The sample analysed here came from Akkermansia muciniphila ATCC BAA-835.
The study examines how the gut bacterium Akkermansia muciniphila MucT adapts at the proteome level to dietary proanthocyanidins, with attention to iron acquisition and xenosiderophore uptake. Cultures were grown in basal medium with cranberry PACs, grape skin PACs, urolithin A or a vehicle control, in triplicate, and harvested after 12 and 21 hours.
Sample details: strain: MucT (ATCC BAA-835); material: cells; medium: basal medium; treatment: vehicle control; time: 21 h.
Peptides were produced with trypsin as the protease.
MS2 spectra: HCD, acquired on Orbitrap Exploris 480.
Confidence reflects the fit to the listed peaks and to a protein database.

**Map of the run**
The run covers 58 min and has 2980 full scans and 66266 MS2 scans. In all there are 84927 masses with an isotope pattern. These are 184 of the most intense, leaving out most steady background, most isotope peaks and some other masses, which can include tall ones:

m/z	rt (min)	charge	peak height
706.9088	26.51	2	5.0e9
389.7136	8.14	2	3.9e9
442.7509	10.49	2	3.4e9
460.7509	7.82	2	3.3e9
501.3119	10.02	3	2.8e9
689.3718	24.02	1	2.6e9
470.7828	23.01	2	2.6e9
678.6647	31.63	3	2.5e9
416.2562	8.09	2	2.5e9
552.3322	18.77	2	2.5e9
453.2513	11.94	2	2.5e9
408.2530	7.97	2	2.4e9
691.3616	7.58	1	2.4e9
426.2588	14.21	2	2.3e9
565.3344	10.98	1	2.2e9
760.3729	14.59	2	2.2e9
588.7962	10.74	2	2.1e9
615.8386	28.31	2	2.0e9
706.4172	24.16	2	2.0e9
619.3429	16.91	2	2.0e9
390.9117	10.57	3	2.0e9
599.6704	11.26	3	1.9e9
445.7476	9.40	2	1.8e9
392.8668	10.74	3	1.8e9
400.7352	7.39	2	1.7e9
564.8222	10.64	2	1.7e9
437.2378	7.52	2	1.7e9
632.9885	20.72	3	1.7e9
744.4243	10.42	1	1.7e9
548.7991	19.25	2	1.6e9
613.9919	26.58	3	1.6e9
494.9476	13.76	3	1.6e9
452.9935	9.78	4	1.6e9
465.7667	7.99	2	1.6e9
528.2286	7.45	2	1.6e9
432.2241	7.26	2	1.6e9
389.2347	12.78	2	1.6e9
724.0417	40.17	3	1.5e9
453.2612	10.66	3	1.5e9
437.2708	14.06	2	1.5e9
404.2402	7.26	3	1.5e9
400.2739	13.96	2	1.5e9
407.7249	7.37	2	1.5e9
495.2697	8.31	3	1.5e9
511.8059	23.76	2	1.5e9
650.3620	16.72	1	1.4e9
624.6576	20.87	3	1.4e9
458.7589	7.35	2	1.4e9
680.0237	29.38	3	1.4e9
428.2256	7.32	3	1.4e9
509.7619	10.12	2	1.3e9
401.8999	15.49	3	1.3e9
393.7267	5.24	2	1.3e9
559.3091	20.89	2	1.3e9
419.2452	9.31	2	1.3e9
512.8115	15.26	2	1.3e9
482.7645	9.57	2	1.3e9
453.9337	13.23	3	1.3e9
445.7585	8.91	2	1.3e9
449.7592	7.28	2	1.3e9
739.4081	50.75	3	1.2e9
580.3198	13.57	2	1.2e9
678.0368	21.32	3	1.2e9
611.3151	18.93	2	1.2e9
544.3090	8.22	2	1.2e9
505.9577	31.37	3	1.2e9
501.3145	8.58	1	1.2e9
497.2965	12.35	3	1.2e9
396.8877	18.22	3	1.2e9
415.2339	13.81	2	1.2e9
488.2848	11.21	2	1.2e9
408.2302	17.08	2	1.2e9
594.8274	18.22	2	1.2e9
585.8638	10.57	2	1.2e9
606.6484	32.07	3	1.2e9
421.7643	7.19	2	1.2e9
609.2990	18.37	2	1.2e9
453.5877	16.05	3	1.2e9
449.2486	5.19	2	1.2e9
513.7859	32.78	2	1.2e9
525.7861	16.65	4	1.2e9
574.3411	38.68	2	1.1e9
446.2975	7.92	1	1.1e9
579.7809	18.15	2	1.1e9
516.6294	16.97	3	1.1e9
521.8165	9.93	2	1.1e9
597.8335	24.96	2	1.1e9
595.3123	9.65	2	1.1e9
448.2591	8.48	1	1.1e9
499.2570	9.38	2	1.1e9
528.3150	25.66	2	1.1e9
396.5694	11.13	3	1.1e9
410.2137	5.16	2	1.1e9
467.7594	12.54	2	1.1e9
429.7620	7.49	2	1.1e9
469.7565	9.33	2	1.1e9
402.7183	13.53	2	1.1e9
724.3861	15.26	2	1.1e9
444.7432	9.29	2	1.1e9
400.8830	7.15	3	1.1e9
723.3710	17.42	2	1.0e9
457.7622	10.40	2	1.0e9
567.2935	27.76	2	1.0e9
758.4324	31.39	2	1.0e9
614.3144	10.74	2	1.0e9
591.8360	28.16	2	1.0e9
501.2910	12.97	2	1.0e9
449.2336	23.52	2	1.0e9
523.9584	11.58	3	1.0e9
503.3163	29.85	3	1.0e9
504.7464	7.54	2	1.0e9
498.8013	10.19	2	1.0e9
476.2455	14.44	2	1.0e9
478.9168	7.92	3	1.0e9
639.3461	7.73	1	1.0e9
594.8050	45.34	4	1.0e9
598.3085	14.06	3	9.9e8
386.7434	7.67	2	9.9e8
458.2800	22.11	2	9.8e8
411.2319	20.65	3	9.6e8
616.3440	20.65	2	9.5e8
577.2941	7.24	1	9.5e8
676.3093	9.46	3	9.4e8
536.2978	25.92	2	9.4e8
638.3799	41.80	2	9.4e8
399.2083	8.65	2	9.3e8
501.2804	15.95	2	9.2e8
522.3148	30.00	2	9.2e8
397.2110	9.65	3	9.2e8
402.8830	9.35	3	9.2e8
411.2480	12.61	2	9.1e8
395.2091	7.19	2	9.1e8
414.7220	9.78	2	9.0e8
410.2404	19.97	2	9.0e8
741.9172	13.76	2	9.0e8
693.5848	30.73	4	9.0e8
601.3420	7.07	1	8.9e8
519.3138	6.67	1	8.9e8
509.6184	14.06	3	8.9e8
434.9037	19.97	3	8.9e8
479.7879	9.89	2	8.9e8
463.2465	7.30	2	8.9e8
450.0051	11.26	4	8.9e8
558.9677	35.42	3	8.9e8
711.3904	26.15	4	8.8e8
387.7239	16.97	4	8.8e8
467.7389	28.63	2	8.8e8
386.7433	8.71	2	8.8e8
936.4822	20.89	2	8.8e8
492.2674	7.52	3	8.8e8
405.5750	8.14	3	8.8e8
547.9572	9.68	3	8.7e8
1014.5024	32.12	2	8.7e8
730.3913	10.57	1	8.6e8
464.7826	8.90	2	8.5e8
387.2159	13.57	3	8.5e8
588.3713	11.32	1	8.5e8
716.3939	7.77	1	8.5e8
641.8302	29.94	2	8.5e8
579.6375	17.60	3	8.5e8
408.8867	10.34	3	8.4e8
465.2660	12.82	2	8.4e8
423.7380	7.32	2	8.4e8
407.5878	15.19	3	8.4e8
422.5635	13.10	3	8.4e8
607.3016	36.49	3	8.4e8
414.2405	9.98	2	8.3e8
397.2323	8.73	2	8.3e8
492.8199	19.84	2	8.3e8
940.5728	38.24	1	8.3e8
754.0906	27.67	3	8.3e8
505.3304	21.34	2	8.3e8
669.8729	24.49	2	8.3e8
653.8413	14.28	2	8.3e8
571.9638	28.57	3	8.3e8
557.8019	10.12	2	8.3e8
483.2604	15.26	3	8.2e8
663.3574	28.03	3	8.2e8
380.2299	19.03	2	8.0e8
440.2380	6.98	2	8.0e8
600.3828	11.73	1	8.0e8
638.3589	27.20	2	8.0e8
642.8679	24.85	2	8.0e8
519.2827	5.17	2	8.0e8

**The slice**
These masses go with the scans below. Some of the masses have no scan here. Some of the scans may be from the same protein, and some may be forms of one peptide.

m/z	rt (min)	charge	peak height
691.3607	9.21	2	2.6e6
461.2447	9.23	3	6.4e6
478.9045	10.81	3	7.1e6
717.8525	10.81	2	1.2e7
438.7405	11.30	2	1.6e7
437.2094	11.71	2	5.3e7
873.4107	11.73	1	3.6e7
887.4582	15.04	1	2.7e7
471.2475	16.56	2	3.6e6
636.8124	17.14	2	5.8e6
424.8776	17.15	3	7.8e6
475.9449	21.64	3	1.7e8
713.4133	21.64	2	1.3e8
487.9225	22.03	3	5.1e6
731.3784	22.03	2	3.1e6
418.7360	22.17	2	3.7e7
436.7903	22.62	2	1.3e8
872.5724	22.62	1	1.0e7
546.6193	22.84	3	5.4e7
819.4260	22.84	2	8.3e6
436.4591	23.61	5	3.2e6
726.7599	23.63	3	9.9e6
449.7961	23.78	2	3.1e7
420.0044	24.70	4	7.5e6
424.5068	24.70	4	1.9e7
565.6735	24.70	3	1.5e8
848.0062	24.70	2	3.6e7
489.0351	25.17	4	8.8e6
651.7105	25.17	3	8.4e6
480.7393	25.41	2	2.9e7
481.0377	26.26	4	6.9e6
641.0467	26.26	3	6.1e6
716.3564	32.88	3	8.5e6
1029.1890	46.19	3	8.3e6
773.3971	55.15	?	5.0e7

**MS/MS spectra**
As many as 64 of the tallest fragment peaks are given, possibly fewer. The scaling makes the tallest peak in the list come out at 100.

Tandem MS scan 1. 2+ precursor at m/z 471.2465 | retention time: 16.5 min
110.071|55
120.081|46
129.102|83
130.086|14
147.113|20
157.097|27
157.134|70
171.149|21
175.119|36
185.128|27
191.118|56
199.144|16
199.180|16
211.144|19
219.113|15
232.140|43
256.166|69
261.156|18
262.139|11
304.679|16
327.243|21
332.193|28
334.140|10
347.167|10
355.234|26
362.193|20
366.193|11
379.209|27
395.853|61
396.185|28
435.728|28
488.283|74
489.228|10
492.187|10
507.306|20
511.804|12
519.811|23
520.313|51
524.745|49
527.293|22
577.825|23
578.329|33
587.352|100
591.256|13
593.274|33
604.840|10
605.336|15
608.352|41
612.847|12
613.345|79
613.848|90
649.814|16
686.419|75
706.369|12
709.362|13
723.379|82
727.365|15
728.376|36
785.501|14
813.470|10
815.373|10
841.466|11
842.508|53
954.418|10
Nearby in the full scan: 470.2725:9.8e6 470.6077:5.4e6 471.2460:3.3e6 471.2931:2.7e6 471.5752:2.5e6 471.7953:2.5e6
Likeliest peptide: AFDTKFGR (near certain)
Assigned peaks: {"175.119": "y(1)", "232.140": "y(2)", "379.209": "y(3)", "507.306": "y(4)", "608.352": "y(5)", "304.679": "y(5)++", "723.379": "y(6)", "362.193": "y(6)++", "435.728": "y(7)++", "219.113": "b(2)", "334.140": "b(3)", "347.167": "b(6)-NH3++", "191.118": "a(2)", "120.081": "F immonium"}
Likely interfering peptide: VGVVVGVANK, charge 2, m/z 471.29; its peaks: y(1) 147.113, b(2) 157.097, b(3) 256.166, y(2) 261.156, y(3) 332.193, b(4) 355.234, y(5) 488.283, y(6) 587.352, y(7) 686.419, y(9) 842.508

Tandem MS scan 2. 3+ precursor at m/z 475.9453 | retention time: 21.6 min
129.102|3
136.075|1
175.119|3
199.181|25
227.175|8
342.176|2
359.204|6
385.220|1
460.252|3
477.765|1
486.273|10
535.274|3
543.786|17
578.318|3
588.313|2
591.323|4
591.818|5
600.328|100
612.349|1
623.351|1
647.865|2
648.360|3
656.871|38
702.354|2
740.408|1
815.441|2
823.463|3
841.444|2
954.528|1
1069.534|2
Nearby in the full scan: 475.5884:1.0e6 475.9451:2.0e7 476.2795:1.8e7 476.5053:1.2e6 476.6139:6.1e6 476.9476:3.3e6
Likeliest peptide: LLIDRINQTPSR (near certain)
Assigned peaks: {"175.119": "y(1)", "359.204": "y(3)", "460.252": "y(4)", "588.313": "y(5)", "702.354": "y(6)", "815.441": "y(7)", "486.273": "y(8)++", "543.786": "y(9)++", "600.328": "y(10)++", "656.871": "y(11)++", "227.175": "b(2)", "342.176": "y(3)-NH3", "1069.534": "y(9)-NH3", "535.274": "y(9)-NH3++", "591.323": "y(10)-H2O++", "591.818": "y(10)-NH3++", "647.865": "y(11)-H2O++", "648.360": "y(11)-NH3++", "199.181": "a(2)", "385.220": "int IDR"}

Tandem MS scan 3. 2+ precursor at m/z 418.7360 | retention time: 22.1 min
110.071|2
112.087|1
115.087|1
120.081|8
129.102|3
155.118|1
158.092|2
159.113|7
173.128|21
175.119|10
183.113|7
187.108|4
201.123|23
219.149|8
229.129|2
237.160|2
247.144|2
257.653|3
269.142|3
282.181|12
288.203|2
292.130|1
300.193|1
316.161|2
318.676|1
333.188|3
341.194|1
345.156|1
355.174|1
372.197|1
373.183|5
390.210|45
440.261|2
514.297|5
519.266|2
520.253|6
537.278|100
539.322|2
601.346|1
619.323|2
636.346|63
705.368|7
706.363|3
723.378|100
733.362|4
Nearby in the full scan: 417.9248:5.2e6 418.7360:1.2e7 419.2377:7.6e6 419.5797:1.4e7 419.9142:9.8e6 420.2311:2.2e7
Likeliest peptide: ISVFGSAR (near certain)
Assigned peaks: {"175.119": "y(1)", "333.188": "y(3)", "390.210": "y(4)", "537.278": "y(5)", "269.142": "y(5)++", "636.346": "y(6)", "318.676": "y(6)++", "723.378": "y(7)", "201.123": "b(2)", "300.193": "b(3)", "158.092": "y(1)-NH3", "229.129": "y(2)-NH3", "316.161": "y(3)-NH3", "372.197": "y(4)-H2O", "373.183": "y(4)-NH3", "519.266": "y(5)-H2O", "520.253": "y(5)-NH3", "619.323": "y(6)-NH3", "705.368": "y(7)-H2O", "183.113": "b(2)-H2O", "282.181": "b(3)-H2O", "173.128": "a(2)", "159.113": "int SV-CO", "187.108": "int SV", "219.149": "int VF-CO", "247.144": "int VF", "292.130": "int FGS", "112.087": "R-NH3 immonium", "120.081": "F immonium"}

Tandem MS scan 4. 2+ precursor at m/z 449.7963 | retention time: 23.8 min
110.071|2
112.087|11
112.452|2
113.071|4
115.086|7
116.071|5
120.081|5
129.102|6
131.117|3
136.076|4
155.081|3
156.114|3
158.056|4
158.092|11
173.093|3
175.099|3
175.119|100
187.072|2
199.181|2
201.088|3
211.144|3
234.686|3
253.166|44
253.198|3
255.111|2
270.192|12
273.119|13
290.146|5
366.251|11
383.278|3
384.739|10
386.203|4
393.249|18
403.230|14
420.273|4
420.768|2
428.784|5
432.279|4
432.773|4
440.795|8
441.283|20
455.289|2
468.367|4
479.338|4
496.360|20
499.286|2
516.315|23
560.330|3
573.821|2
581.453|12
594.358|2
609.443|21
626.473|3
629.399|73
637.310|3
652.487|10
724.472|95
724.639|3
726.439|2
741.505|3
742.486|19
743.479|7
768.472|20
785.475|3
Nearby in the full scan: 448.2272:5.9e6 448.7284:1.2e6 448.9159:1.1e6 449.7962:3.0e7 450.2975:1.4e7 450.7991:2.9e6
Likeliest peptide: LRLLIDR (toss-up); or LRLLLDR (toss-up)
Leucine and isoleucine cannot be told apart here.
Assigned peaks (first sequence): {"175.119": "y(1)", "290.146": "y(2)", "403.230": "y(3)", "516.315": "y(4)", "629.399": "y(5)", "270.192": "b(2)", "383.278": "b(3)", "496.360": "b(4)", "609.443": "b(5)", "724.472": "b(6)", "158.092": "y(1)-NH3", "273.119": "y(2)-NH3", "386.203": "y(3)-NH3", "499.286": "y(4)-NH3", "768.472": "y(6)-NH3", "384.739": "y(6)-NH3++", "253.166": "b(2)-NH3", "366.251": "b(3)-NH3", "479.338": "b(4)-NH3", "468.367": "a(4)", "581.453": "a(5)", "440.795": "precursor-H2O++", "441.283": "precursor-NH3++", "455.289": "int LLID", "112.087": "R-NH3 immonium"}

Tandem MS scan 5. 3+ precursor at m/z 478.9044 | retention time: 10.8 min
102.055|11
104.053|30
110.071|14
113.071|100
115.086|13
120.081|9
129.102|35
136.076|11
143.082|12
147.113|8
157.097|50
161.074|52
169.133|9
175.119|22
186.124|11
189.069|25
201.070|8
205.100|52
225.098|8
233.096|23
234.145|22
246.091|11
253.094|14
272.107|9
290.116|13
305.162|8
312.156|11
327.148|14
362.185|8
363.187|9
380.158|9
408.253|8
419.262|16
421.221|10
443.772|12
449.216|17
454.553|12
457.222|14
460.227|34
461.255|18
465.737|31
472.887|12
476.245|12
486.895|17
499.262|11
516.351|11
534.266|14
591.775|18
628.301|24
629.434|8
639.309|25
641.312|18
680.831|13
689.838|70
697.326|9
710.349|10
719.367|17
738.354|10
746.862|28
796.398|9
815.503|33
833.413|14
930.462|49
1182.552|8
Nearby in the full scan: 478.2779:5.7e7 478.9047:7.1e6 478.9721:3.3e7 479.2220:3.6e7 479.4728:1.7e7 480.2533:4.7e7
Likeliest peptide: IRNDEPAYETAR (very likely)
Assigned peaks: {"175.119": "y(1)", "476.245": "y(4)", "639.309": "y(5)", "710.349": "y(6)", "499.262": "b(4)", "628.301": "b(5)", "363.187": "b(6)++", "796.398": "b(7)", "102.055": "E immonium", "136.076": "Y immonium"}
Likely interfering peptide: GMTMNPVDHPNGGGEGKSK, charge 4, m/z 478.97; its peaks: y(1) 147.113, b(2) 189.069, y(2) 234.145, b(3) 290.116, y(4) 419.262, y(8) 719.367, y(9) 833.413, y(10) 930.462, y(12) 1182.552

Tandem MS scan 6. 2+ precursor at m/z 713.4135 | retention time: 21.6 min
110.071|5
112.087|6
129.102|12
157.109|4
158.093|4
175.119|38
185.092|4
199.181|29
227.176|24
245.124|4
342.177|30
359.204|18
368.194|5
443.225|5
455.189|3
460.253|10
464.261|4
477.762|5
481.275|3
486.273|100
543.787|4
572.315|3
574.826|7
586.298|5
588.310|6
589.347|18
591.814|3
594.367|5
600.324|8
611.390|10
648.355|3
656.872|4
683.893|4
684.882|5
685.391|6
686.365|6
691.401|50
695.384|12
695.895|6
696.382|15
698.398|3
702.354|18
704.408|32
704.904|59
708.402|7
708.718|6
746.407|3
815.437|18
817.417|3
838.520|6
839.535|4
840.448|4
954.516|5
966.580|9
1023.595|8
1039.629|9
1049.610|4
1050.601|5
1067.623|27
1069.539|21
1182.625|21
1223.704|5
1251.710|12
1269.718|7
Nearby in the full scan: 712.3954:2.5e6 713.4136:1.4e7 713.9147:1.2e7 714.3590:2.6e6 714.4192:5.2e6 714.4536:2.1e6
Same neutral mass as scan 2, at another charge and at about the same time. Recurring here: scan 2's y(4), y(5), y(6), y(7), y(8)++, y(9)++, y(10)++ and y(11)++.
Likeliest peptide: LLIDRINQTPSR (near certain)
Assigned peaks: {"175.119": "y(1)", "359.204": "y(3)", "460.253": "y(4)", "588.310": "y(5)", "702.354": "y(6)", "815.437": "y(7)", "486.273": "y(8)++", "543.787": "y(9)++", "600.324": "y(10)++", "656.872": "y(11)++", "227.176": "b(2)", "611.390": "b(5)", "838.520": "b(7)", "966.580": "b(8)", "1067.623": "b(9)", "1251.710": "b(11)", "157.109": "y(1)-H2O", "158.093": "y(1)-NH3", "245.124": "y(2)-NH3", "342.177": "y(3)-NH3", "443.225": "y(4)-NH3", "954.516": "y(8)-NH3", "477.762": "y(8)-NH3++", "1069.539": "y(9)-NH3", "1182.625": "y(10)-NH3", "591.814": "y(10)-NH3++", "648.355": "y(11)-NH3++", "594.367": "b(5)-NH3", "1049.610": "b(9)-H2O", "1050.601": "b(9)-NH3", "199.181": "a(2)", "1039.629": "a(9)", "704.408": "precursor-H2O++", "704.904": "precursor-NH3++", "185.092": "int PS", "112.087": "R-NH3 immonium"}

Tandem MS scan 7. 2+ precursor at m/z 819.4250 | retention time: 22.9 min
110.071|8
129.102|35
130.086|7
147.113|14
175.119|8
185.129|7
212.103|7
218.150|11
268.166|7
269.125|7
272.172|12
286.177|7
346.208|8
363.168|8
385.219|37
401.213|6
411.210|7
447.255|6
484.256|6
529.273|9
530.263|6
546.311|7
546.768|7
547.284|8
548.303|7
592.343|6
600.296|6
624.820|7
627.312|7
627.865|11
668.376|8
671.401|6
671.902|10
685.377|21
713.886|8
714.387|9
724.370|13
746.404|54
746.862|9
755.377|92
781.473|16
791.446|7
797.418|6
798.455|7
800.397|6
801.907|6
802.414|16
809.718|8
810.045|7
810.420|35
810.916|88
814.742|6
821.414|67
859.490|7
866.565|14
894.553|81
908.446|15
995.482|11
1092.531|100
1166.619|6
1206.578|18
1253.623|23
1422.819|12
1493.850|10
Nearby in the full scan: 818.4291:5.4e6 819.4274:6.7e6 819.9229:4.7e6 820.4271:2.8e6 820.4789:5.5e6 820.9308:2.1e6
Likeliest peptide: RIDSYGGITERWGK (very likely)
Assigned peaks: {"147.113": "y(1)", "546.311": "y(4)", "1253.623": "y(11)", "627.312": "y(11)++", "385.219": "b(3)", "1092.531": "b(10)", "546.768": "b(10)++", "624.820": "b(11)++", "129.102": "y(1)-H2O", "130.086": "y(1)-NH3", "810.420": "precursor-H2O++", "810.916": "precursor-NH3++"}
Likely interfering peptide: LATFNPSSPPPEEPR, charge 2, m/z 819.91; its peaks: y(1) 175.119, b(2) 185.129, y(2) 272.172, b(3) 286.177, y(3) 401.213, b(5) 547.284, y(7) 821.414, y(8) 908.446, y(9) 995.482, y(11) 1206.578

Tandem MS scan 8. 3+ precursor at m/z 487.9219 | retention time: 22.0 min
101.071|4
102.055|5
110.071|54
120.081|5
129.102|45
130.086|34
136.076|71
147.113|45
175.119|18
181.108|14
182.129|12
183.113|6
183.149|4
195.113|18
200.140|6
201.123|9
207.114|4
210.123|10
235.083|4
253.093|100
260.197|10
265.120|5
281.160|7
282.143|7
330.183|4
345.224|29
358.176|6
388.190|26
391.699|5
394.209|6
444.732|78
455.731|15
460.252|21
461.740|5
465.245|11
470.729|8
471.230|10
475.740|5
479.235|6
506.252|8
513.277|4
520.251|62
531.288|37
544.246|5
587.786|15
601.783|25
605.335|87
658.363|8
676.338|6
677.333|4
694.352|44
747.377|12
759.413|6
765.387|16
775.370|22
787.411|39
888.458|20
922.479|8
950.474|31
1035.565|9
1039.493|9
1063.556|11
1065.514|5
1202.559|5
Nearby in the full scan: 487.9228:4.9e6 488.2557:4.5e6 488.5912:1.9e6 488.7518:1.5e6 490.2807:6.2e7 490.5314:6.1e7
Likeliest peptide: HDPRYLQEYIK (near certain)
Assigned peaks: {"147.113": "y(1)", "260.197": "y(2)", "605.335": "y(9)++", "253.093": "b(2)", "506.252": "b(4)", "391.699": "b(6)++", "455.731": "b(7)++", "1039.493": "b(8)", "520.251": "b(8)++", "1202.559": "b(9)", "601.783": "b(9)++", "129.102": "y(1)-H2O", "130.086": "y(1)-NH3", "235.083": "b(2)-H2O", "658.363": "int PRYLQ", "787.411": "int PRYLQE", "101.071": "Q immonium", "102.055": "E immonium", "110.071": "H immonium", "136.076": "Y immonium"}

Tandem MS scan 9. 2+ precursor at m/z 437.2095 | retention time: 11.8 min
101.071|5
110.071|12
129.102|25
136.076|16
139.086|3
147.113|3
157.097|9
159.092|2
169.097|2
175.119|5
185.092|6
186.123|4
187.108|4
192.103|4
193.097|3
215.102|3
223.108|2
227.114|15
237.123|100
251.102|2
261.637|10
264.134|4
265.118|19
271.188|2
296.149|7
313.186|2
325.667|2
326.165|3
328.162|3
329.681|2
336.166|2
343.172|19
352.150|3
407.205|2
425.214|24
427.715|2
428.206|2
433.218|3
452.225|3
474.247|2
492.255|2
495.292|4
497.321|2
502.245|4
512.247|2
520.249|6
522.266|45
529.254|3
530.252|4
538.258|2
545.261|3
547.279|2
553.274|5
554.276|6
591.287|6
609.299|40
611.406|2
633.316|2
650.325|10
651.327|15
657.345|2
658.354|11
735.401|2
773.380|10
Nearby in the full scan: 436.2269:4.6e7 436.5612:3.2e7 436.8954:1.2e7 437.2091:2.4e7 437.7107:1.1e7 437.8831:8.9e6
Likeliest peptide: TYSPPTHA (near certain)
Assigned peaks: {"227.114": "y(2)", "328.162": "y(3)", "425.214": "y(4)", "522.266": "y(5)", "261.637": "y(5)++", "609.299": "y(6)", "265.118": "b(2)", "352.150": "b(3)", "407.205": "y(4)-H2O", "591.287": "y(6)-H2O", "296.149": "y(6)-H2O++", "237.123": "a(2)", "428.206": "precursor-H2O++", "157.097": "int SP-CO", "185.092": "int SP", "223.108": "int YS-CO", "251.102": "int YS", "336.166": "int PTH", "433.218": "int PPTH", "110.071": "H immonium", "136.076": "Y immonium"}
Likely interfering peptide: RADWKPTYNR, charge 3, m/z 436.23; its peaks: y(1) 175.119, b(3) 343.172, y(3) 452.225, b(4) 529.254, y(4) 553.274, y(5) 650.325, b(5) 657.345

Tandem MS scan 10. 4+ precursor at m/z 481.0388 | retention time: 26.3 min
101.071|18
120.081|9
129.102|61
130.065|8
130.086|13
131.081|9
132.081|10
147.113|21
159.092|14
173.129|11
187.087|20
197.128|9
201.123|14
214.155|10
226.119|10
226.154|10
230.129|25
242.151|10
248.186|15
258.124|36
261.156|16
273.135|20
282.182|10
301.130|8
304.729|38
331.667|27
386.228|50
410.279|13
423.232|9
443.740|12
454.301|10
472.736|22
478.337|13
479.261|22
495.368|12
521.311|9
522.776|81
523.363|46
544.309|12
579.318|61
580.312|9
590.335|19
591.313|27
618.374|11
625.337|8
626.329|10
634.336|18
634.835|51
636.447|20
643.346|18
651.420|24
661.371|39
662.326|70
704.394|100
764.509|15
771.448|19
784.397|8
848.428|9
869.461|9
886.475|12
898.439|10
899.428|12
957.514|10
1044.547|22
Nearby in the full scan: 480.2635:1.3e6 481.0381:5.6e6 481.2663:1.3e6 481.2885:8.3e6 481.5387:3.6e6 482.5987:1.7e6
Likeliest peptide: PKIALIQLSADARPSVNK (near certain)
Assigned peaks: {"147.113": "y(1)", "261.156": "y(2)", "131.081": "y(2)++", "544.309": "y(5)", "771.448": "y(7)", "386.228": "y(7)++", "886.475": "y(8)", "443.740": "y(8)++", "957.514": "y(9)", "479.261": "y(9)++", "1044.547": "y(10)", "522.776": "y(10)++", "579.318": "y(11)++", "643.346": "y(12)++", "226.154": "b(2)", "410.279": "b(4)", "523.363": "b(5)", "636.447": "b(6)", "764.509": "b(7)", "521.311": "b(15)+++", "129.102": "y(1)-H2O", "130.086": "y(1)-NH3", "634.336": "y(12)-H2O++", "634.835": "y(12)-NH3++", "197.128": "b(4)-NH3++", "495.368": "a(5)", "173.129": "int LS-CO", "201.123": "int LS", "214.155": "int IQ-CO", "242.151": "int IQ", "101.071": "Q immonium"}

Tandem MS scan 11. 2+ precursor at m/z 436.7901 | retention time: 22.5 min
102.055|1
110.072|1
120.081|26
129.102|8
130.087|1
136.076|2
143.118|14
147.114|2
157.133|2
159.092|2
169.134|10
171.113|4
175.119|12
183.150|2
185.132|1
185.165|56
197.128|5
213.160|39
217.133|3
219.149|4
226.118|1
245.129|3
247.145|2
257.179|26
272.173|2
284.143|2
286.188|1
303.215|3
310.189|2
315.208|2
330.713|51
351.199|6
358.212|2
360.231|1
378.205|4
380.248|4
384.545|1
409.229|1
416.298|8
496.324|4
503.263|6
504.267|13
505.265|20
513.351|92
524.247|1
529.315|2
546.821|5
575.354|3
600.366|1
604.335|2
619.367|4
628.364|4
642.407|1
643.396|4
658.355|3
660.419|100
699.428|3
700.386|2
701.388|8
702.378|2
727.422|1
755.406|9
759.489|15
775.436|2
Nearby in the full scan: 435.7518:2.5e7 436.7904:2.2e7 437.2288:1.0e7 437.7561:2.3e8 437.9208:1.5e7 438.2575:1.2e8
Likeliest peptide: LVFPIKR (near certain)
Assigned peaks: {"175.119": "y(1)", "303.215": "y(2)", "416.298": "y(3)", "513.351": "y(4)", "257.179": "y(4)++", "660.419": "y(5)", "330.713": "y(5)++", "759.489": "y(6)", "380.248": "y(6)++", "213.160": "b(2)", "360.231": "b(3)", "286.188": "y(2)-NH3", "496.324": "y(4)-NH3", "643.396": "y(5)-NH3", "185.165": "a(2)", "217.133": "int FP-CO", "219.149": "int VF-CO", "245.129": "int FP", "247.145": "int VF", "358.212": "int FPI", "120.081": "F immonium"}

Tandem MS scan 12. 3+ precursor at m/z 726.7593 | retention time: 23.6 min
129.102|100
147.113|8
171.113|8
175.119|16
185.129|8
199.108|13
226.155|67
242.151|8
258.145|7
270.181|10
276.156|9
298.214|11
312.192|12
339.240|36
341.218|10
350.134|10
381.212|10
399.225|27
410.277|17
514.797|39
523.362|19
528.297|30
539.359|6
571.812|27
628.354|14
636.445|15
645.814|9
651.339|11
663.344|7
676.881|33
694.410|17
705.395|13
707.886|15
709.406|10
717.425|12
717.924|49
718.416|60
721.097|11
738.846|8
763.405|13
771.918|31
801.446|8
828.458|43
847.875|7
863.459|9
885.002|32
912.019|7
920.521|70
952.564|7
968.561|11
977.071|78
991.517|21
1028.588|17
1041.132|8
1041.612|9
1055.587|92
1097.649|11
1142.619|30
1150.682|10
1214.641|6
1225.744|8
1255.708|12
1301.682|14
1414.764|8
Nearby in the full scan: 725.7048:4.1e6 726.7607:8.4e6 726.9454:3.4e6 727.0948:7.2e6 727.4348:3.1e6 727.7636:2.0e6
Against scan 10, the neutral mass is about 257.13 Da heavier. The peaks in common include that scan's b(2), b(4), b(5), b(6) and y(1). Moved by the same mass, divided by the ion's charge: scan 10's y(5) to 801.446 (y(7) here), y(7) to 1028.588 (y(9) here), y(7)++ to 514.797 (y(9)++ here), y(9) to 1214.641 (y(11) here), y(10) to 1301.682 (y(12) here).
Likeliest peptide: PKIALIQLSADARPSVNKEK (near certain)
Assigned peaks: {"147.113": "y(1)", "276.156": "y(2)", "801.446": "y(7)", "1028.588": "y(9)", "514.797": "y(9)++", "1214.641": "y(11)", "1301.682": "y(12)", "651.339": "y(12)++", "1414.764": "y(13)", "707.886": "y(13)++", "771.918": "y(14)++", "828.458": "y(15)++", "885.002": "y(16)++", "920.521": "y(17)++", "977.071": "y(18)++", "694.410": "y(19)+++", "226.155": "b(2)", "339.240": "b(3)", "410.277": "b(4)", "523.362": "b(5)", "636.445": "b(6)", "1150.682": "b(11)", "129.102": "y(1)-H2O", "258.145": "y(2)-H2O", "763.405": "y(14)-NH3++", "185.129": "int IA", "242.151": "int IQ", "298.214": "int IAL"}
Likely interfering peptide: DYALGATVTASQTR, charge 2, m/z 727.37; its peaks: y(1) 175.119, b(3) 350.134, y(6) 663.344, y(8) 863.459, y(10) 991.517

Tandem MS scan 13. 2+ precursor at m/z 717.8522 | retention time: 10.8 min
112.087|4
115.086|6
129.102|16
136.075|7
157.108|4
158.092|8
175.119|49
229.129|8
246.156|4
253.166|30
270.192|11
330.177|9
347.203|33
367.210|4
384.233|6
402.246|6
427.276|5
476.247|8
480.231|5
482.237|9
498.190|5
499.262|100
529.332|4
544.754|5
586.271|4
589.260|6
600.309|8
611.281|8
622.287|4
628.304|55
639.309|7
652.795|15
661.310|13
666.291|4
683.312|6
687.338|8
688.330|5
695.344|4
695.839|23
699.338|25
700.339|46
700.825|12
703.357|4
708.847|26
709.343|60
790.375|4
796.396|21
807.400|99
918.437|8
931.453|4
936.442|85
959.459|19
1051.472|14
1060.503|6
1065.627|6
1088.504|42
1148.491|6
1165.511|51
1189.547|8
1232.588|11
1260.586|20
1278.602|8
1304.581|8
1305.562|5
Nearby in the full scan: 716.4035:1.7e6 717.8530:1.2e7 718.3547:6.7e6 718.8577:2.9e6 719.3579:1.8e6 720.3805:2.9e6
Same neutral mass as scan 5, in a different charge state and at about the same time. Shared peaks include scan 5's b(4), b(5), b(7), y(1), y(4) and y(5).
Likeliest peptide: IRNDEPAYETAR (near certain)
Assigned peaks: {"175.119": "y(1)", "246.156": "y(2)", "347.203": "y(3)", "476.247": "y(4)", "639.309": "y(5)", "807.400": "y(7)", "936.442": "y(8)", "1051.472": "y(9)", "1165.511": "y(10)", "661.310": "y(11)++", "270.192": "b(2)", "384.233": "b(3)", "499.262": "b(4)", "628.304": "b(5)", "796.396": "b(7)", "959.459": "b(8)", "480.231": "b(8)++", "1088.504": "b(9)", "544.754": "b(9)++", "1189.547": "b(10)", "1260.586": "b(11)", "157.108": "y(1)-H2O", "158.092": "y(1)-NH3", "229.129": "y(2)-NH3", "330.177": "y(3)-NH3", "622.287": "y(5)-NH3", "790.375": "y(7)-NH3", "918.437": "y(8)-H2O", "1148.491": "y(10)-NH3", "1304.581": "y(11)-NH3", "652.795": "y(11)-NH3++", "253.166": "b(2)-NH3", "367.210": "b(3)-NH3", "482.237": "b(4)-NH3", "611.281": "b(5)-NH3", "586.271": "b(10)-H2O++", "600.309": "a(5)", "1060.503": "a(9)", "1232.588": "a(11)", "708.847": "precursor-H2O++", "709.343": "precursor-NH3++", "112.087": "R-NH3 immonium", "136.075": "Y immonium"}

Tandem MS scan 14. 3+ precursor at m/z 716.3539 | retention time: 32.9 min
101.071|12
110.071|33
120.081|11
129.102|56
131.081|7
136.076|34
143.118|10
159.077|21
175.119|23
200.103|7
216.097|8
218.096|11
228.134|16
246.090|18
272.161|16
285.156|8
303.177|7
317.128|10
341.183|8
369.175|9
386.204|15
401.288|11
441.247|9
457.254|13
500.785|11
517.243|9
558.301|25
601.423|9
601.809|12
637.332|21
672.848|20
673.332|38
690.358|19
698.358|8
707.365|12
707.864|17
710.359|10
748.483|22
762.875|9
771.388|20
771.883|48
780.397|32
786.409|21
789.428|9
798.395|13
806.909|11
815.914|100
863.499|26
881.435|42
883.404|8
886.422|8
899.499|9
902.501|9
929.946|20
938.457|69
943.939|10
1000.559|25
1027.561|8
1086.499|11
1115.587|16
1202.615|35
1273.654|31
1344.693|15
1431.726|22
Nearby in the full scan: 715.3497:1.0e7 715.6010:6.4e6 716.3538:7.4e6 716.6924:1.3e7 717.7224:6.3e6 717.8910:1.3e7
Likeliest peptide: TGINMAQSAASDHDFTVLIR (very likely)
Assigned peaks: {"175.119": "y(1)", "401.288": "y(3)", "863.499": "y(7)", "1000.559": "y(8)", "500.785": "y(8)++", "1115.587": "y(9)", "558.301": "y(9)++", "1202.615": "y(10)", "601.809": "y(10)++", "1273.654": "y(11)", "637.332": "y(11)++", "1344.693": "y(12)", "672.848": "y(12)++", "1431.726": "y(13)", "780.397": "y(14)++", "815.914": "y(15)++", "881.435": "y(16)++", "938.457": "y(17)++", "159.077": "b(2)", "272.161": "b(3)", "386.204": "b(4)", "517.243": "b(5)", "707.365": "y(13)-H2O++", "771.388": "y(14)-H2O++", "771.883": "y(14)-NH3++", "806.909": "y(15)-H2O++", "929.946": "y(17)-NH3++", "369.175": "b(4)-NH3", "131.081": "a(2)", "710.359": "precursor-H2O+++", "200.103": "int AQ", "216.097": "int QS", "218.096": "int NM-CO", "228.134": "int IN", "246.090": "int NM", "285.156": "int GIN", "317.128": "int NMA", "101.071": "Q immonium", "110.071": "H immonium", "120.081": "F immonium", "707.864": "y(13)-H2O++ isotope"}
Likely interfering peptide: QPSDRYVAWKAGSQYVQLLDTPANR, charge 4, m/z 716.62; its peaks: y(4) 457.254, y(6) 673.332, y(7) 786.409, y(8) 899.499, y(9) 1027.561

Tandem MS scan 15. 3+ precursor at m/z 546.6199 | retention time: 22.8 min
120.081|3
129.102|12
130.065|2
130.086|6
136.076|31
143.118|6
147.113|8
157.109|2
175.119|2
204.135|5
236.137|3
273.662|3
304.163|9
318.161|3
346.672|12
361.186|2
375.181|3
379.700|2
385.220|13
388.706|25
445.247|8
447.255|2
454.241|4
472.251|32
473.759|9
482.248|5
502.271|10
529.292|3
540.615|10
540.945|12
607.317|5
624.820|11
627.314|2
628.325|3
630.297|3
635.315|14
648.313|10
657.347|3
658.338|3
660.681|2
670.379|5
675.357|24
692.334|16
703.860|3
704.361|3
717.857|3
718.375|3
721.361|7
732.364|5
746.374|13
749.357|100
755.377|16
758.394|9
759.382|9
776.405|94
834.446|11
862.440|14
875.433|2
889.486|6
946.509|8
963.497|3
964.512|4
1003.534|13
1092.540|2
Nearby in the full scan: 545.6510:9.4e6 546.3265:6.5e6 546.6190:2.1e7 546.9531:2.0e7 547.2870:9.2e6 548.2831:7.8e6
Same neutral mass as scan 7, in a different charge state and at about the same time. The peaks in common include that scan's b(3), b(10), b(11)++, y(1) and y(11)++.
Likeliest peptide: RIDSYGGITERWGK (near certain)
Assigned peaks: {"147.113": "y(1)", "204.135": "y(2)", "273.662": "y(4)++", "675.357": "y(5)", "776.405": "y(6)", "388.706": "y(6)++", "889.486": "y(7)", "445.247": "y(7)++", "946.509": "y(8)", "473.759": "y(8)++", "1003.534": "y(9)", "502.271": "y(9)++", "627.314": "y(11)++", "385.220": "b(3)", "472.251": "b(4)", "635.315": "b(5)", "318.161": "b(5)++", "692.334": "b(6)", "346.672": "b(6)++", "749.357": "b(7)", "375.181": "b(7)++", "862.440": "b(8)", "963.497": "b(9)", "482.248": "b(9)++", "1092.540": "b(10)", "624.820": "b(11)++", "717.857": "b(12)++", "746.374": "b(13)++", "129.102": "y(1)-H2O", "130.086": "y(1)-NH3", "529.292": "y(4)-NH3", "657.347": "y(5)-H2O", "658.338": "y(5)-NH3", "758.394": "y(6)-H2O", "759.382": "y(6)-NH3", "379.700": "y(6)-H2O++", "732.364": "y(13)-H2O++", "454.241": "b(4)-H2O", "607.317": "a(5)", "721.361": "a(7)", "834.446": "a(8)", "540.615": "precursor-H2O+++", "540.945": "precursor-NH3+++", "136.076": "Y immonium"}

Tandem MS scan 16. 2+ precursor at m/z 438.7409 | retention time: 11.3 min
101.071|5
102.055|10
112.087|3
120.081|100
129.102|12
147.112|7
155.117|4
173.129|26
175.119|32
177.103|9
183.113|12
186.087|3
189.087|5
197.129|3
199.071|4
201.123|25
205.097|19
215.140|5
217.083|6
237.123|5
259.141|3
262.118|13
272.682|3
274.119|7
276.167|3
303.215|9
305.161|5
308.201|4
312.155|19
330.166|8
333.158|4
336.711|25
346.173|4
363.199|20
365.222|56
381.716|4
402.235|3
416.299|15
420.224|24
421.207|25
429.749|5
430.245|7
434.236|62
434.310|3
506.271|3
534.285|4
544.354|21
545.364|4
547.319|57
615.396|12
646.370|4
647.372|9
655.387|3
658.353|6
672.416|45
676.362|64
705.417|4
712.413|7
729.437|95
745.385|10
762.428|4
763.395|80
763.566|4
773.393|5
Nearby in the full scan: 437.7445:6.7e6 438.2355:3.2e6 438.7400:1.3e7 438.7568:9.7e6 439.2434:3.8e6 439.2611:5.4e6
Likeliest peptide: LSEIASTR (very likely)
Assigned peaks: {"175.119": "y(1)", "276.167": "y(2)", "363.199": "y(3)", "434.236": "y(4)", "547.319": "y(5)", "676.362": "y(6)", "763.395": "y(7)", "201.123": "b(2)", "330.166": "b(3)", "259.141": "y(2)-NH3", "346.173": "y(3)-NH3", "658.353": "y(6)-H2O", "745.385": "y(7)-H2O", "183.113": "b(2)-H2O", "312.155": "b(3)-H2O", "173.129": "a(2)", "189.087": "int ST", "199.071": "int SE-H2O", "217.083": "int SE", "102.055": "E immonium", "112.087": "R-NH3 immonium"}

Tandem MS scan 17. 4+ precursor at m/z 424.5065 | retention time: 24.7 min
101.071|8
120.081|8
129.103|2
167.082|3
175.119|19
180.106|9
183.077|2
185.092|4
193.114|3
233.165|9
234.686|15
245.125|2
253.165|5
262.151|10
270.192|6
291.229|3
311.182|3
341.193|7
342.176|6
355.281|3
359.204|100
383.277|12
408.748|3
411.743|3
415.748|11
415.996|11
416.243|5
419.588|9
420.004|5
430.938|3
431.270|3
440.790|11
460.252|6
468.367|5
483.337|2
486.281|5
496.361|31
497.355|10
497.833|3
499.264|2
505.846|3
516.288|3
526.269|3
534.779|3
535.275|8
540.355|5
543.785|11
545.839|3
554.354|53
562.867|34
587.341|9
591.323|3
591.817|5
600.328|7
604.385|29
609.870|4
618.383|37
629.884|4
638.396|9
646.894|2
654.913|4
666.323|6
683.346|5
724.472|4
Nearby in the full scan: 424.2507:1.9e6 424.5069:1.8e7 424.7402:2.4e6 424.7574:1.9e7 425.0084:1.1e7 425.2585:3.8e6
Compared with scan 2, the neutral mass is about 269.18 Da heavier. Shared peaks include that scan's y(1), y(3), y(4), y(9)++ and y(10)++. Moved by the same mass: that scan's b(2) to 496.361 (b(4) here).
Likeliest peptide: LRLLIDRINQTPSR (near certain)
Assigned peaks: {"175.119": "y(1)", "262.151": "y(2)", "359.204": "y(3)", "180.106": "y(3)++", "460.252": "y(4)", "543.785": "y(9)++", "600.328": "y(10)++", "270.192": "b(2)", "383.277": "b(3)", "496.361": "b(4)", "724.472": "b(6)", "440.790": "b(7)++", "554.354": "b(9)++", "618.383": "b(10)++", "245.125": "y(2)-NH3", "341.193": "y(3)-H2O", "342.176": "y(3)-NH3", "534.779": "y(9)-H2O++", "535.275": "y(9)-NH3++", "591.323": "y(10)-H2O++", "591.817": "y(10)-NH3++", "253.165": "b(2)-NH3", "545.839": "b(9)-NH3++", "609.870": "b(10)-NH3++", "355.281": "a(3)", "468.367": "a(4)", "420.004": "precursor-H2O++++", "167.082": "int PS-H2O", "185.092": "int PS", "499.264": "int DRIN", "101.071": "Q immonium"}

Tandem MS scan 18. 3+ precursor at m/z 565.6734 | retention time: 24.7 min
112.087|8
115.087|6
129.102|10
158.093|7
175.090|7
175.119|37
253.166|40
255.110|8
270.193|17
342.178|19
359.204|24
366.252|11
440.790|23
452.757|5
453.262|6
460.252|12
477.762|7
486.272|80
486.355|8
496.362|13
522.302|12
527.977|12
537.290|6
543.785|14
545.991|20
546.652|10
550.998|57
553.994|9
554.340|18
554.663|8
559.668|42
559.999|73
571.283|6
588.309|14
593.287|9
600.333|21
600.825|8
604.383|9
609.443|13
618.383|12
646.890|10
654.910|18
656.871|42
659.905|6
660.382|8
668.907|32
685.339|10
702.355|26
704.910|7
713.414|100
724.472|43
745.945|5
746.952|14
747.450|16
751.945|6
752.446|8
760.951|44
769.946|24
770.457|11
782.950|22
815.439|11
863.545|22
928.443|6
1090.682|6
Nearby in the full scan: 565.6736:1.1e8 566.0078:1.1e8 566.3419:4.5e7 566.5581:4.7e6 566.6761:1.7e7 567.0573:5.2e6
Same neutral mass as scan 17, in a different charge state and at about the same time. The peaks in common include scan 17's b(6), b(7)++, b(10)++, y(1), y(3), y(4), y(9)++ and y(10)++.
Likeliest peptide: LRLLIDRINQTPSR (near certain)
Assigned peaks: {"175.119": "y(1)", "359.204": "y(3)", "460.252": "y(4)", "588.309": "y(5)", "702.355": "y(6)", "815.439": "y(7)", "486.272": "y(8)++", "543.785": "y(9)++", "600.333": "y(10)++", "656.871": "y(11)++", "713.414": "y(12)++", "527.977": "y(13)+++", "270.193": "b(2)", "496.362": "b(4)", "609.443": "b(5)", "724.472": "b(6)", "440.790": "b(7)++", "618.383": "b(10)++", "668.907": "b(11)++", "760.951": "b(13)++", "158.093": "y(1)-NH3", "342.178": "y(3)-NH3", "571.283": "y(5)-NH3", "477.762": "y(8)-NH3++", "782.950": "y(13)-NH3++", "253.166": "b(2)-NH3", "366.252": "b(3)-NH3", "863.545": "b(7)-NH3", "1090.682": "b(9)-NH3", "659.905": "b(11)-H2O++", "751.945": "b(13)-H2O++", "559.668": "precursor-H2O+++", "559.999": "precursor-NH3+++", "112.087": "R-NH3 immonium", "752.446": "b(13)-H2O++ isotope"}

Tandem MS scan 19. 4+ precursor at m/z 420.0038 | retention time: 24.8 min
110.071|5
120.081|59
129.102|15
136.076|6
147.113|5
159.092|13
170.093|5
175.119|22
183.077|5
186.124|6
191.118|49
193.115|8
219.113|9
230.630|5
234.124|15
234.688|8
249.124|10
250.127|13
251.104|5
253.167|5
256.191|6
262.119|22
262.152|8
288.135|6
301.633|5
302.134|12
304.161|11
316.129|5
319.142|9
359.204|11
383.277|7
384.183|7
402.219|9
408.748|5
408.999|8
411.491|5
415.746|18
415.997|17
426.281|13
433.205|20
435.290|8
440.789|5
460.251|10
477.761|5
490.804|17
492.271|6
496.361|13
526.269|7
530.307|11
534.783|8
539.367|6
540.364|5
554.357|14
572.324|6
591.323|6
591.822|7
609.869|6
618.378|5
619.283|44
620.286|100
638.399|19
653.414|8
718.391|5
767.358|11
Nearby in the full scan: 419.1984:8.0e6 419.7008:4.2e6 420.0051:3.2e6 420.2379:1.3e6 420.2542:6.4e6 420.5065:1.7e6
Against scan 17, the neutral mass is about 18.01 Da lighter. The peaks in common include scan 17's b(3), b(4), b(7)++, b(9)++, b(10)++, y(1), y(2) and y(3). Moved by the same mass, divided by the ion's charge: that scan's y(9)++ to 534.783, y(10)++ to 591.323.
Likeliest peptide: LRLLIDRINQT[-18.0106]PSR (likely)
Assigned peaks: {"175.119": "y(1)", "262.152": "y(2)", "359.204": "y(3)", "534.783": "y(9)++", "591.323": "y(10)++", "383.277": "b(3)", "496.361": "b(4)", "440.789": "b(7)++", "554.357": "b(9)++", "618.378": "b(10)++", "526.269": "y(9)-NH3++", "253.167": "b(2)-NH3", "609.869": "b(10)-NH3++", "415.746": "precursor-NH3++++", "415.997": "precursor-NH3++++ isotope", "591.822": "y(10)++ isotope"}

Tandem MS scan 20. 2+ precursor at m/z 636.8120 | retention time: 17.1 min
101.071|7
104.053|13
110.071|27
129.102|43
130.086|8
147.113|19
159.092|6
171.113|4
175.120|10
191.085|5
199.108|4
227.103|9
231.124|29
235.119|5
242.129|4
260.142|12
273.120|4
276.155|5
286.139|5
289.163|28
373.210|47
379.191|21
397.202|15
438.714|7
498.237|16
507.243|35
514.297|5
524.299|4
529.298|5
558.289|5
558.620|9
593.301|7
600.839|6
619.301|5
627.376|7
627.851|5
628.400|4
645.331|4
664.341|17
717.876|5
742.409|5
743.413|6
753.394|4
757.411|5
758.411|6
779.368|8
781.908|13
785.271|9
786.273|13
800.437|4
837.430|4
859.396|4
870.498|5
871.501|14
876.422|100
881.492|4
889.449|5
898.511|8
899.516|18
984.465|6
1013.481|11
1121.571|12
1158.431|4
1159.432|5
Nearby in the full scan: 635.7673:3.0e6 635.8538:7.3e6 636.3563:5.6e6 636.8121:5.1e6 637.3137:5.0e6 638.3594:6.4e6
Likeliest peptide: MKHPDFLDNR (near certain)
Assigned peaks: {"175.120": "y(1)", "289.163": "y(2)", "664.341": "y(5)", "779.368": "y(6)", "876.422": "y(7)", "438.714": "y(7)++", "1013.481": "y(8)", "507.243": "y(8)++", "260.142": "b(2)", "397.202": "b(3)", "984.465": "b(8)", "859.396": "y(7)-NH3", "498.237": "y(8)-H2O++", "242.129": "b(2)-H2O", "379.191": "b(3)-H2O", "235.119": "int HP", "104.053": "M immonium", "110.071": "H immonium"}
Likely interfering peptide: AGGSKLLDGVPEK, charge 2, m/z 635.85; its peaks: y(1) 147.113, b(4) 273.120, y(2) 276.155, y(3) 373.210, b(6) 514.297, y(5) 529.298, b(8) 742.409, y(7) 757.411, y(8) 870.498

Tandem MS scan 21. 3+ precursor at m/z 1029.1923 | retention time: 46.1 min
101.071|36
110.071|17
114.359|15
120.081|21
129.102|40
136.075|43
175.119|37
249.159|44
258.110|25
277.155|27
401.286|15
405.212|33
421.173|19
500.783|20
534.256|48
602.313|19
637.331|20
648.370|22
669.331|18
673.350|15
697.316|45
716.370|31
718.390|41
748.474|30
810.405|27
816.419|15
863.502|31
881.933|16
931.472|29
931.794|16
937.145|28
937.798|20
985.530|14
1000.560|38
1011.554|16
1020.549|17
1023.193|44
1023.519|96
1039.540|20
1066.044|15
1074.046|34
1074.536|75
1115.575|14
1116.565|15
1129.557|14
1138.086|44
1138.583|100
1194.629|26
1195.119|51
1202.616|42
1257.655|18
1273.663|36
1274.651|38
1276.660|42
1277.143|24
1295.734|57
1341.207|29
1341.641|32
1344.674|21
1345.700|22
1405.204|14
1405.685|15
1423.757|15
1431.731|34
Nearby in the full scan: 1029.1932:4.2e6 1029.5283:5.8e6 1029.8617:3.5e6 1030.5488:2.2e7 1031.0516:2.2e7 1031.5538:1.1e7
Likeliest peptide: YLQEYIKTGINMAQSAASDHDFTVLIR picked at isotope +1 (likely); or YLQEYIKTGINMAQ[+0.9840]SAASDHDFTVLIR (long shot); or YLQEYIKTGIN[+0.9840]MAQSAASDHDFTVLIR (long shot)
Assigned peaks (first sequence): {"175.119": "y(1)", "401.286": "y(3)", "748.474": "y(6)", "863.502": "y(7)", "1000.560": "y(8)", "500.783": "y(8)++", "1115.575": "y(9)", "1202.616": "y(10)", "1273.663": "y(11)", "637.331": "y(11)++", "1344.674": "y(12)", "1431.731": "y(13)", "716.370": "y(13)++", "1023.519": "y(19)++", "1074.046": "y(20)++", "1138.086": "y(21)++", "1194.629": "y(22)++", "277.155": "b(2)", "405.212": "b(3)", "534.256": "b(4)", "697.316": "b(5)", "810.405": "b(6)", "1039.540": "b(8)", "1129.557": "y(21)-NH3++", "249.159": "a(2)", "1011.554": "a(8)", "1023.193": "precursor-NH3+++", "258.110": "int QE", "421.173": "int QEY", "101.071": "Q immonium", "110.071": "H immonium", "120.081": "F immonium", "136.075": "Y immonium", "1138.583": "y(21)++ isotope"}

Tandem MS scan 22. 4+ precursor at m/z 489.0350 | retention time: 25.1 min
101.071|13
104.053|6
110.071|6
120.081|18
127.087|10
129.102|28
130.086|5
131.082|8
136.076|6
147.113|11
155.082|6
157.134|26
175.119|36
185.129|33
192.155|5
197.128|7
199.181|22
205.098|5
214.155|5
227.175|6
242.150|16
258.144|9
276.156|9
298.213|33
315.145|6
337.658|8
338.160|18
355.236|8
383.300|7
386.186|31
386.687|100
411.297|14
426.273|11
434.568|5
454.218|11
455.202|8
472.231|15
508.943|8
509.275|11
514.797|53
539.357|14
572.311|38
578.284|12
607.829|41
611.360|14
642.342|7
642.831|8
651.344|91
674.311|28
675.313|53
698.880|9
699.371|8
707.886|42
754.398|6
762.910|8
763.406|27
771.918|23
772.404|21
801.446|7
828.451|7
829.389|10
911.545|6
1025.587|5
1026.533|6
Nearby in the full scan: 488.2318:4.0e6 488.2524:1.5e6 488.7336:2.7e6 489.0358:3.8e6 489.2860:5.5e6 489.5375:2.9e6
Relative to scan 12, the neutral mass is about 225.15 Da lighter. The peaks in common include that scan's y(1), y(2), y(7), y(9)++, y(12)++, y(13)++, y(14)++ and y(15)++. Shifted by that mass: that scan's b(4) to 185.129 (b(2) here), b(5) to 298.213 (b(3) here), b(6) to 411.297 (b(4) here).
Likeliest peptide: IALIQLSADARPSVNKEK (near certain)
Assigned peaks: {"147.113": "y(1)", "276.156": "y(2)", "801.446": "y(7)", "514.797": "y(9)++", "572.311": "y(10)++", "607.829": "y(11)++", "651.344": "y(12)++", "434.568": "y(12)+++", "707.886": "y(13)++", "771.918": "y(14)++", "828.451": "y(15)++", "185.129": "b(2)", "298.213": "b(3)", "411.297": "b(4)", "539.357": "b(5)", "129.102": "y(1)-H2O", "130.086": "y(1)-NH3", "258.144": "y(2)-H2O", "642.342": "y(12)-H2O++", "642.831": "y(12)-NH3++", "698.880": "y(13)-H2O++", "699.371": "y(13)-NH3++", "762.910": "y(14)-H2O++", "763.406": "y(14)-NH3++", "157.134": "a(2)", "383.300": "a(4)", "199.181": "int LI-CO", "214.155": "int IQ-CO", "227.175": "int LI", "242.150": "int IQ", "355.236": "int LIQ", "426.273": "int ALIQ", "101.071": "Q immonium"}

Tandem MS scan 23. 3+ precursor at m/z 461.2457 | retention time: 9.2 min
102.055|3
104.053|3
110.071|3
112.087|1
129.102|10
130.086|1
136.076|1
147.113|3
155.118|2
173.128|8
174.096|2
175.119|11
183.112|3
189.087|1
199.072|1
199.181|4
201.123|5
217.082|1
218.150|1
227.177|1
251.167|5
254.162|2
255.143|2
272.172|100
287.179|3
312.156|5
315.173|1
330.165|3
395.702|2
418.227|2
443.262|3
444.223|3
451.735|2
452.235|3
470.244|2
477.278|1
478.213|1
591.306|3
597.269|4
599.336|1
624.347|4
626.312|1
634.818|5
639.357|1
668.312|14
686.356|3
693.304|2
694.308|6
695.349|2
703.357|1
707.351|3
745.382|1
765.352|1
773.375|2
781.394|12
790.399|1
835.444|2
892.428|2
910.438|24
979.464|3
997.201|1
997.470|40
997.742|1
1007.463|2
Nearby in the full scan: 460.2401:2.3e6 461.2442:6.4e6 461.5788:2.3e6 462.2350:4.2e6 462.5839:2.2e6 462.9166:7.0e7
Against scan 16, this peptide measures about 505.25 Da heavier. Recurring here: scan 16's b(2), b(3) and y(1).
Likeliest peptide: LSEIASTRHDPR (near certain)
Assigned peaks: {"175.119": "y(1)", "272.172": "y(2)", "781.394": "y(6)", "470.244": "y(8)++", "591.306": "y(10)++", "634.818": "y(11)++", "201.123": "b(2)", "330.165": "b(3)", "254.162": "y(2)-H2O", "255.143": "y(2)-NH3", "626.312": "y(11)-NH3++", "183.112": "b(2)-H2O", "312.156": "b(3)-H2O", "173.128": "a(2)", "189.087": "int ST", "199.072": "int SE-H2O", "217.082": "int SE", "102.055": "E immonium", "110.071": "H immonium", "112.087": "R-NH3 immonium"}

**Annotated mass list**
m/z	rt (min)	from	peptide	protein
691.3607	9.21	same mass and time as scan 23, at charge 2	LSEIASTRHDPR	AMP nucleosidase (A0AAX0WN74)
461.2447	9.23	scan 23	LSEIASTRHDPR	AMP nucleosidase (A0AAX0WN74)
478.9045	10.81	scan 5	IRNDEPAYETAR	AMP nucleosidase (A0AAX0WN74)
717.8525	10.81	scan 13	IRNDEPAYETAR	AMP nucleosidase (A0AAX0WN74)
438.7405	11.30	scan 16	LSEIASTR	AMP nucleosidase (A0AAX0WN74)
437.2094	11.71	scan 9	TYSPPTHA	AMP nucleosidase (A0AAX0WN74)
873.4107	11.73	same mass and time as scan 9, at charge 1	TYSPPTHA	AMP nucleosidase (A0AAX0WN74)
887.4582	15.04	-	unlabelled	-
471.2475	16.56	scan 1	AFDTKFGR	Nitrilase/cyanide hydratase and apolipoprotein N-acyltransferase (B2UPP9)
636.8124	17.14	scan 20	MKHPDFLDNR	AMP nucleosidase (A0AAX0WN74)
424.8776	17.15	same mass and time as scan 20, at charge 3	MKHPDFLDNR	AMP nucleosidase (A0AAX0WN74)
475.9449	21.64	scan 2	LLIDRINQTPSR	AMP nucleosidase (A0AAX0WN74)
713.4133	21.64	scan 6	LLIDRINQTPSR	AMP nucleosidase (A0AAX0WN74)
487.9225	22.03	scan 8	HDPRYLQEYIK	AMP nucleosidase (A0AAX0WN74)
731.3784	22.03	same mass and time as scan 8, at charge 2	HDPRYLQEYIK	AMP nucleosidase (A0AAX0WN74)
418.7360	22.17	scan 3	ISVFGSAR	AMP nucleosidase (A0AAX0WN74)
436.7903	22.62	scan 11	LVFPIKR	AMP nucleosidase (A0AAX0WN74)
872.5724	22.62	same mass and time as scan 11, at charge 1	LVFPIKR	AMP nucleosidase (A0AAX0WN74)
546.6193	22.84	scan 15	RIDSYGGITERWGK	Nitrilase/cyanide hydratase and apolipoprotein N-acyltransferase (B2UPP9)
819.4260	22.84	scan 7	RIDSYGGITERWGK	Nitrilase/cyanide hydratase and apolipoprotein N-acyltransferase (B2UPP9)
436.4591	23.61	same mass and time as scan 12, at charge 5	PKIALIQLSADARPSVNKEK	Nitrilase/cyanide hydratase and apolipoprotein N-acyltransferase (B2UPP9)
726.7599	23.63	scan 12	PKIALIQLSADARPSVNKEK	Nitrilase/cyanide hydratase and apolipoprotein N-acyltransferase (B2UPP9)
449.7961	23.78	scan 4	LRLLIDR (I or L uncertain)	AMP nucleosidase (A0AAX0WN74)
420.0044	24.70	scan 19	LRLLIDRINQT[-18.0106]PSR (uncertain)	AMP nucleosidase (A0AAX0WN74), if the peptide is right
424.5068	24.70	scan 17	LRLLIDRINQTPSR	AMP nucleosidase (A0AAX0WN74)
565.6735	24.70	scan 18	LRLLIDRINQTPSR	AMP nucleosidase (A0AAX0WN74)
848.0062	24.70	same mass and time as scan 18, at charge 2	LRLLIDRINQTPSR	AMP nucleosidase (A0AAX0WN74)
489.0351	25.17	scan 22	IALIQLSADARPSVNKEK	Nitrilase/cyanide hydratase and apolipoprotein N-acyltransferase (B2UPP9)
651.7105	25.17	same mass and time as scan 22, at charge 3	IALIQLSADARPSVNKEK	Nitrilase/cyanide hydratase and apolipoprotein N-acyltransferase (B2UPP9)
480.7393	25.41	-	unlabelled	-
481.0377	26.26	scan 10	PKIALIQLSADARPSVNK	Nitrilase/cyanide hydratase and apolipoprotein N-acyltransferase (B2UPP9)
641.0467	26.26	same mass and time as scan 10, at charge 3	PKIALIQLSADARPSVNK	Nitrilase/cyanide hydratase and apolipoprotein N-acyltransferase (B2UPP9)
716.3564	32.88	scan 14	TGINMAQSAASDHDFTVLIR	AMP nucleosidase (A0AAX0WN74)
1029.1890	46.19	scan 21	YLQEYIKTGINMAQSAASDHDFTVLIR picked at isotope +1 (modification uncertain)	AMP nucleosidase (A0AAX0WN74)
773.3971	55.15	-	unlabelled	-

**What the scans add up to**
- Scans 1, 7, 10, 12, 15 and 22: 5 peptides of Nitrilase/cyanide hydratase and apolipoprotein N-acyltransferase (Amuc_2118, B2UPP9). These scans cover residues 2-21, 138-145 and 272-285 of its 285 residues.
- Scans 2, 3, 4, 5, 6, 8, 9, 11, 13, 14, 16, 17, 18, 20, 21 and 23: 13 peptides of AMP nucleosidase (CXT95_04270, A0AAX0WN74). These scans cover residues 16-25, 54-92, 113-132, 356-362 and 368-389 of its 389 residues. Scan 19 may belong here too.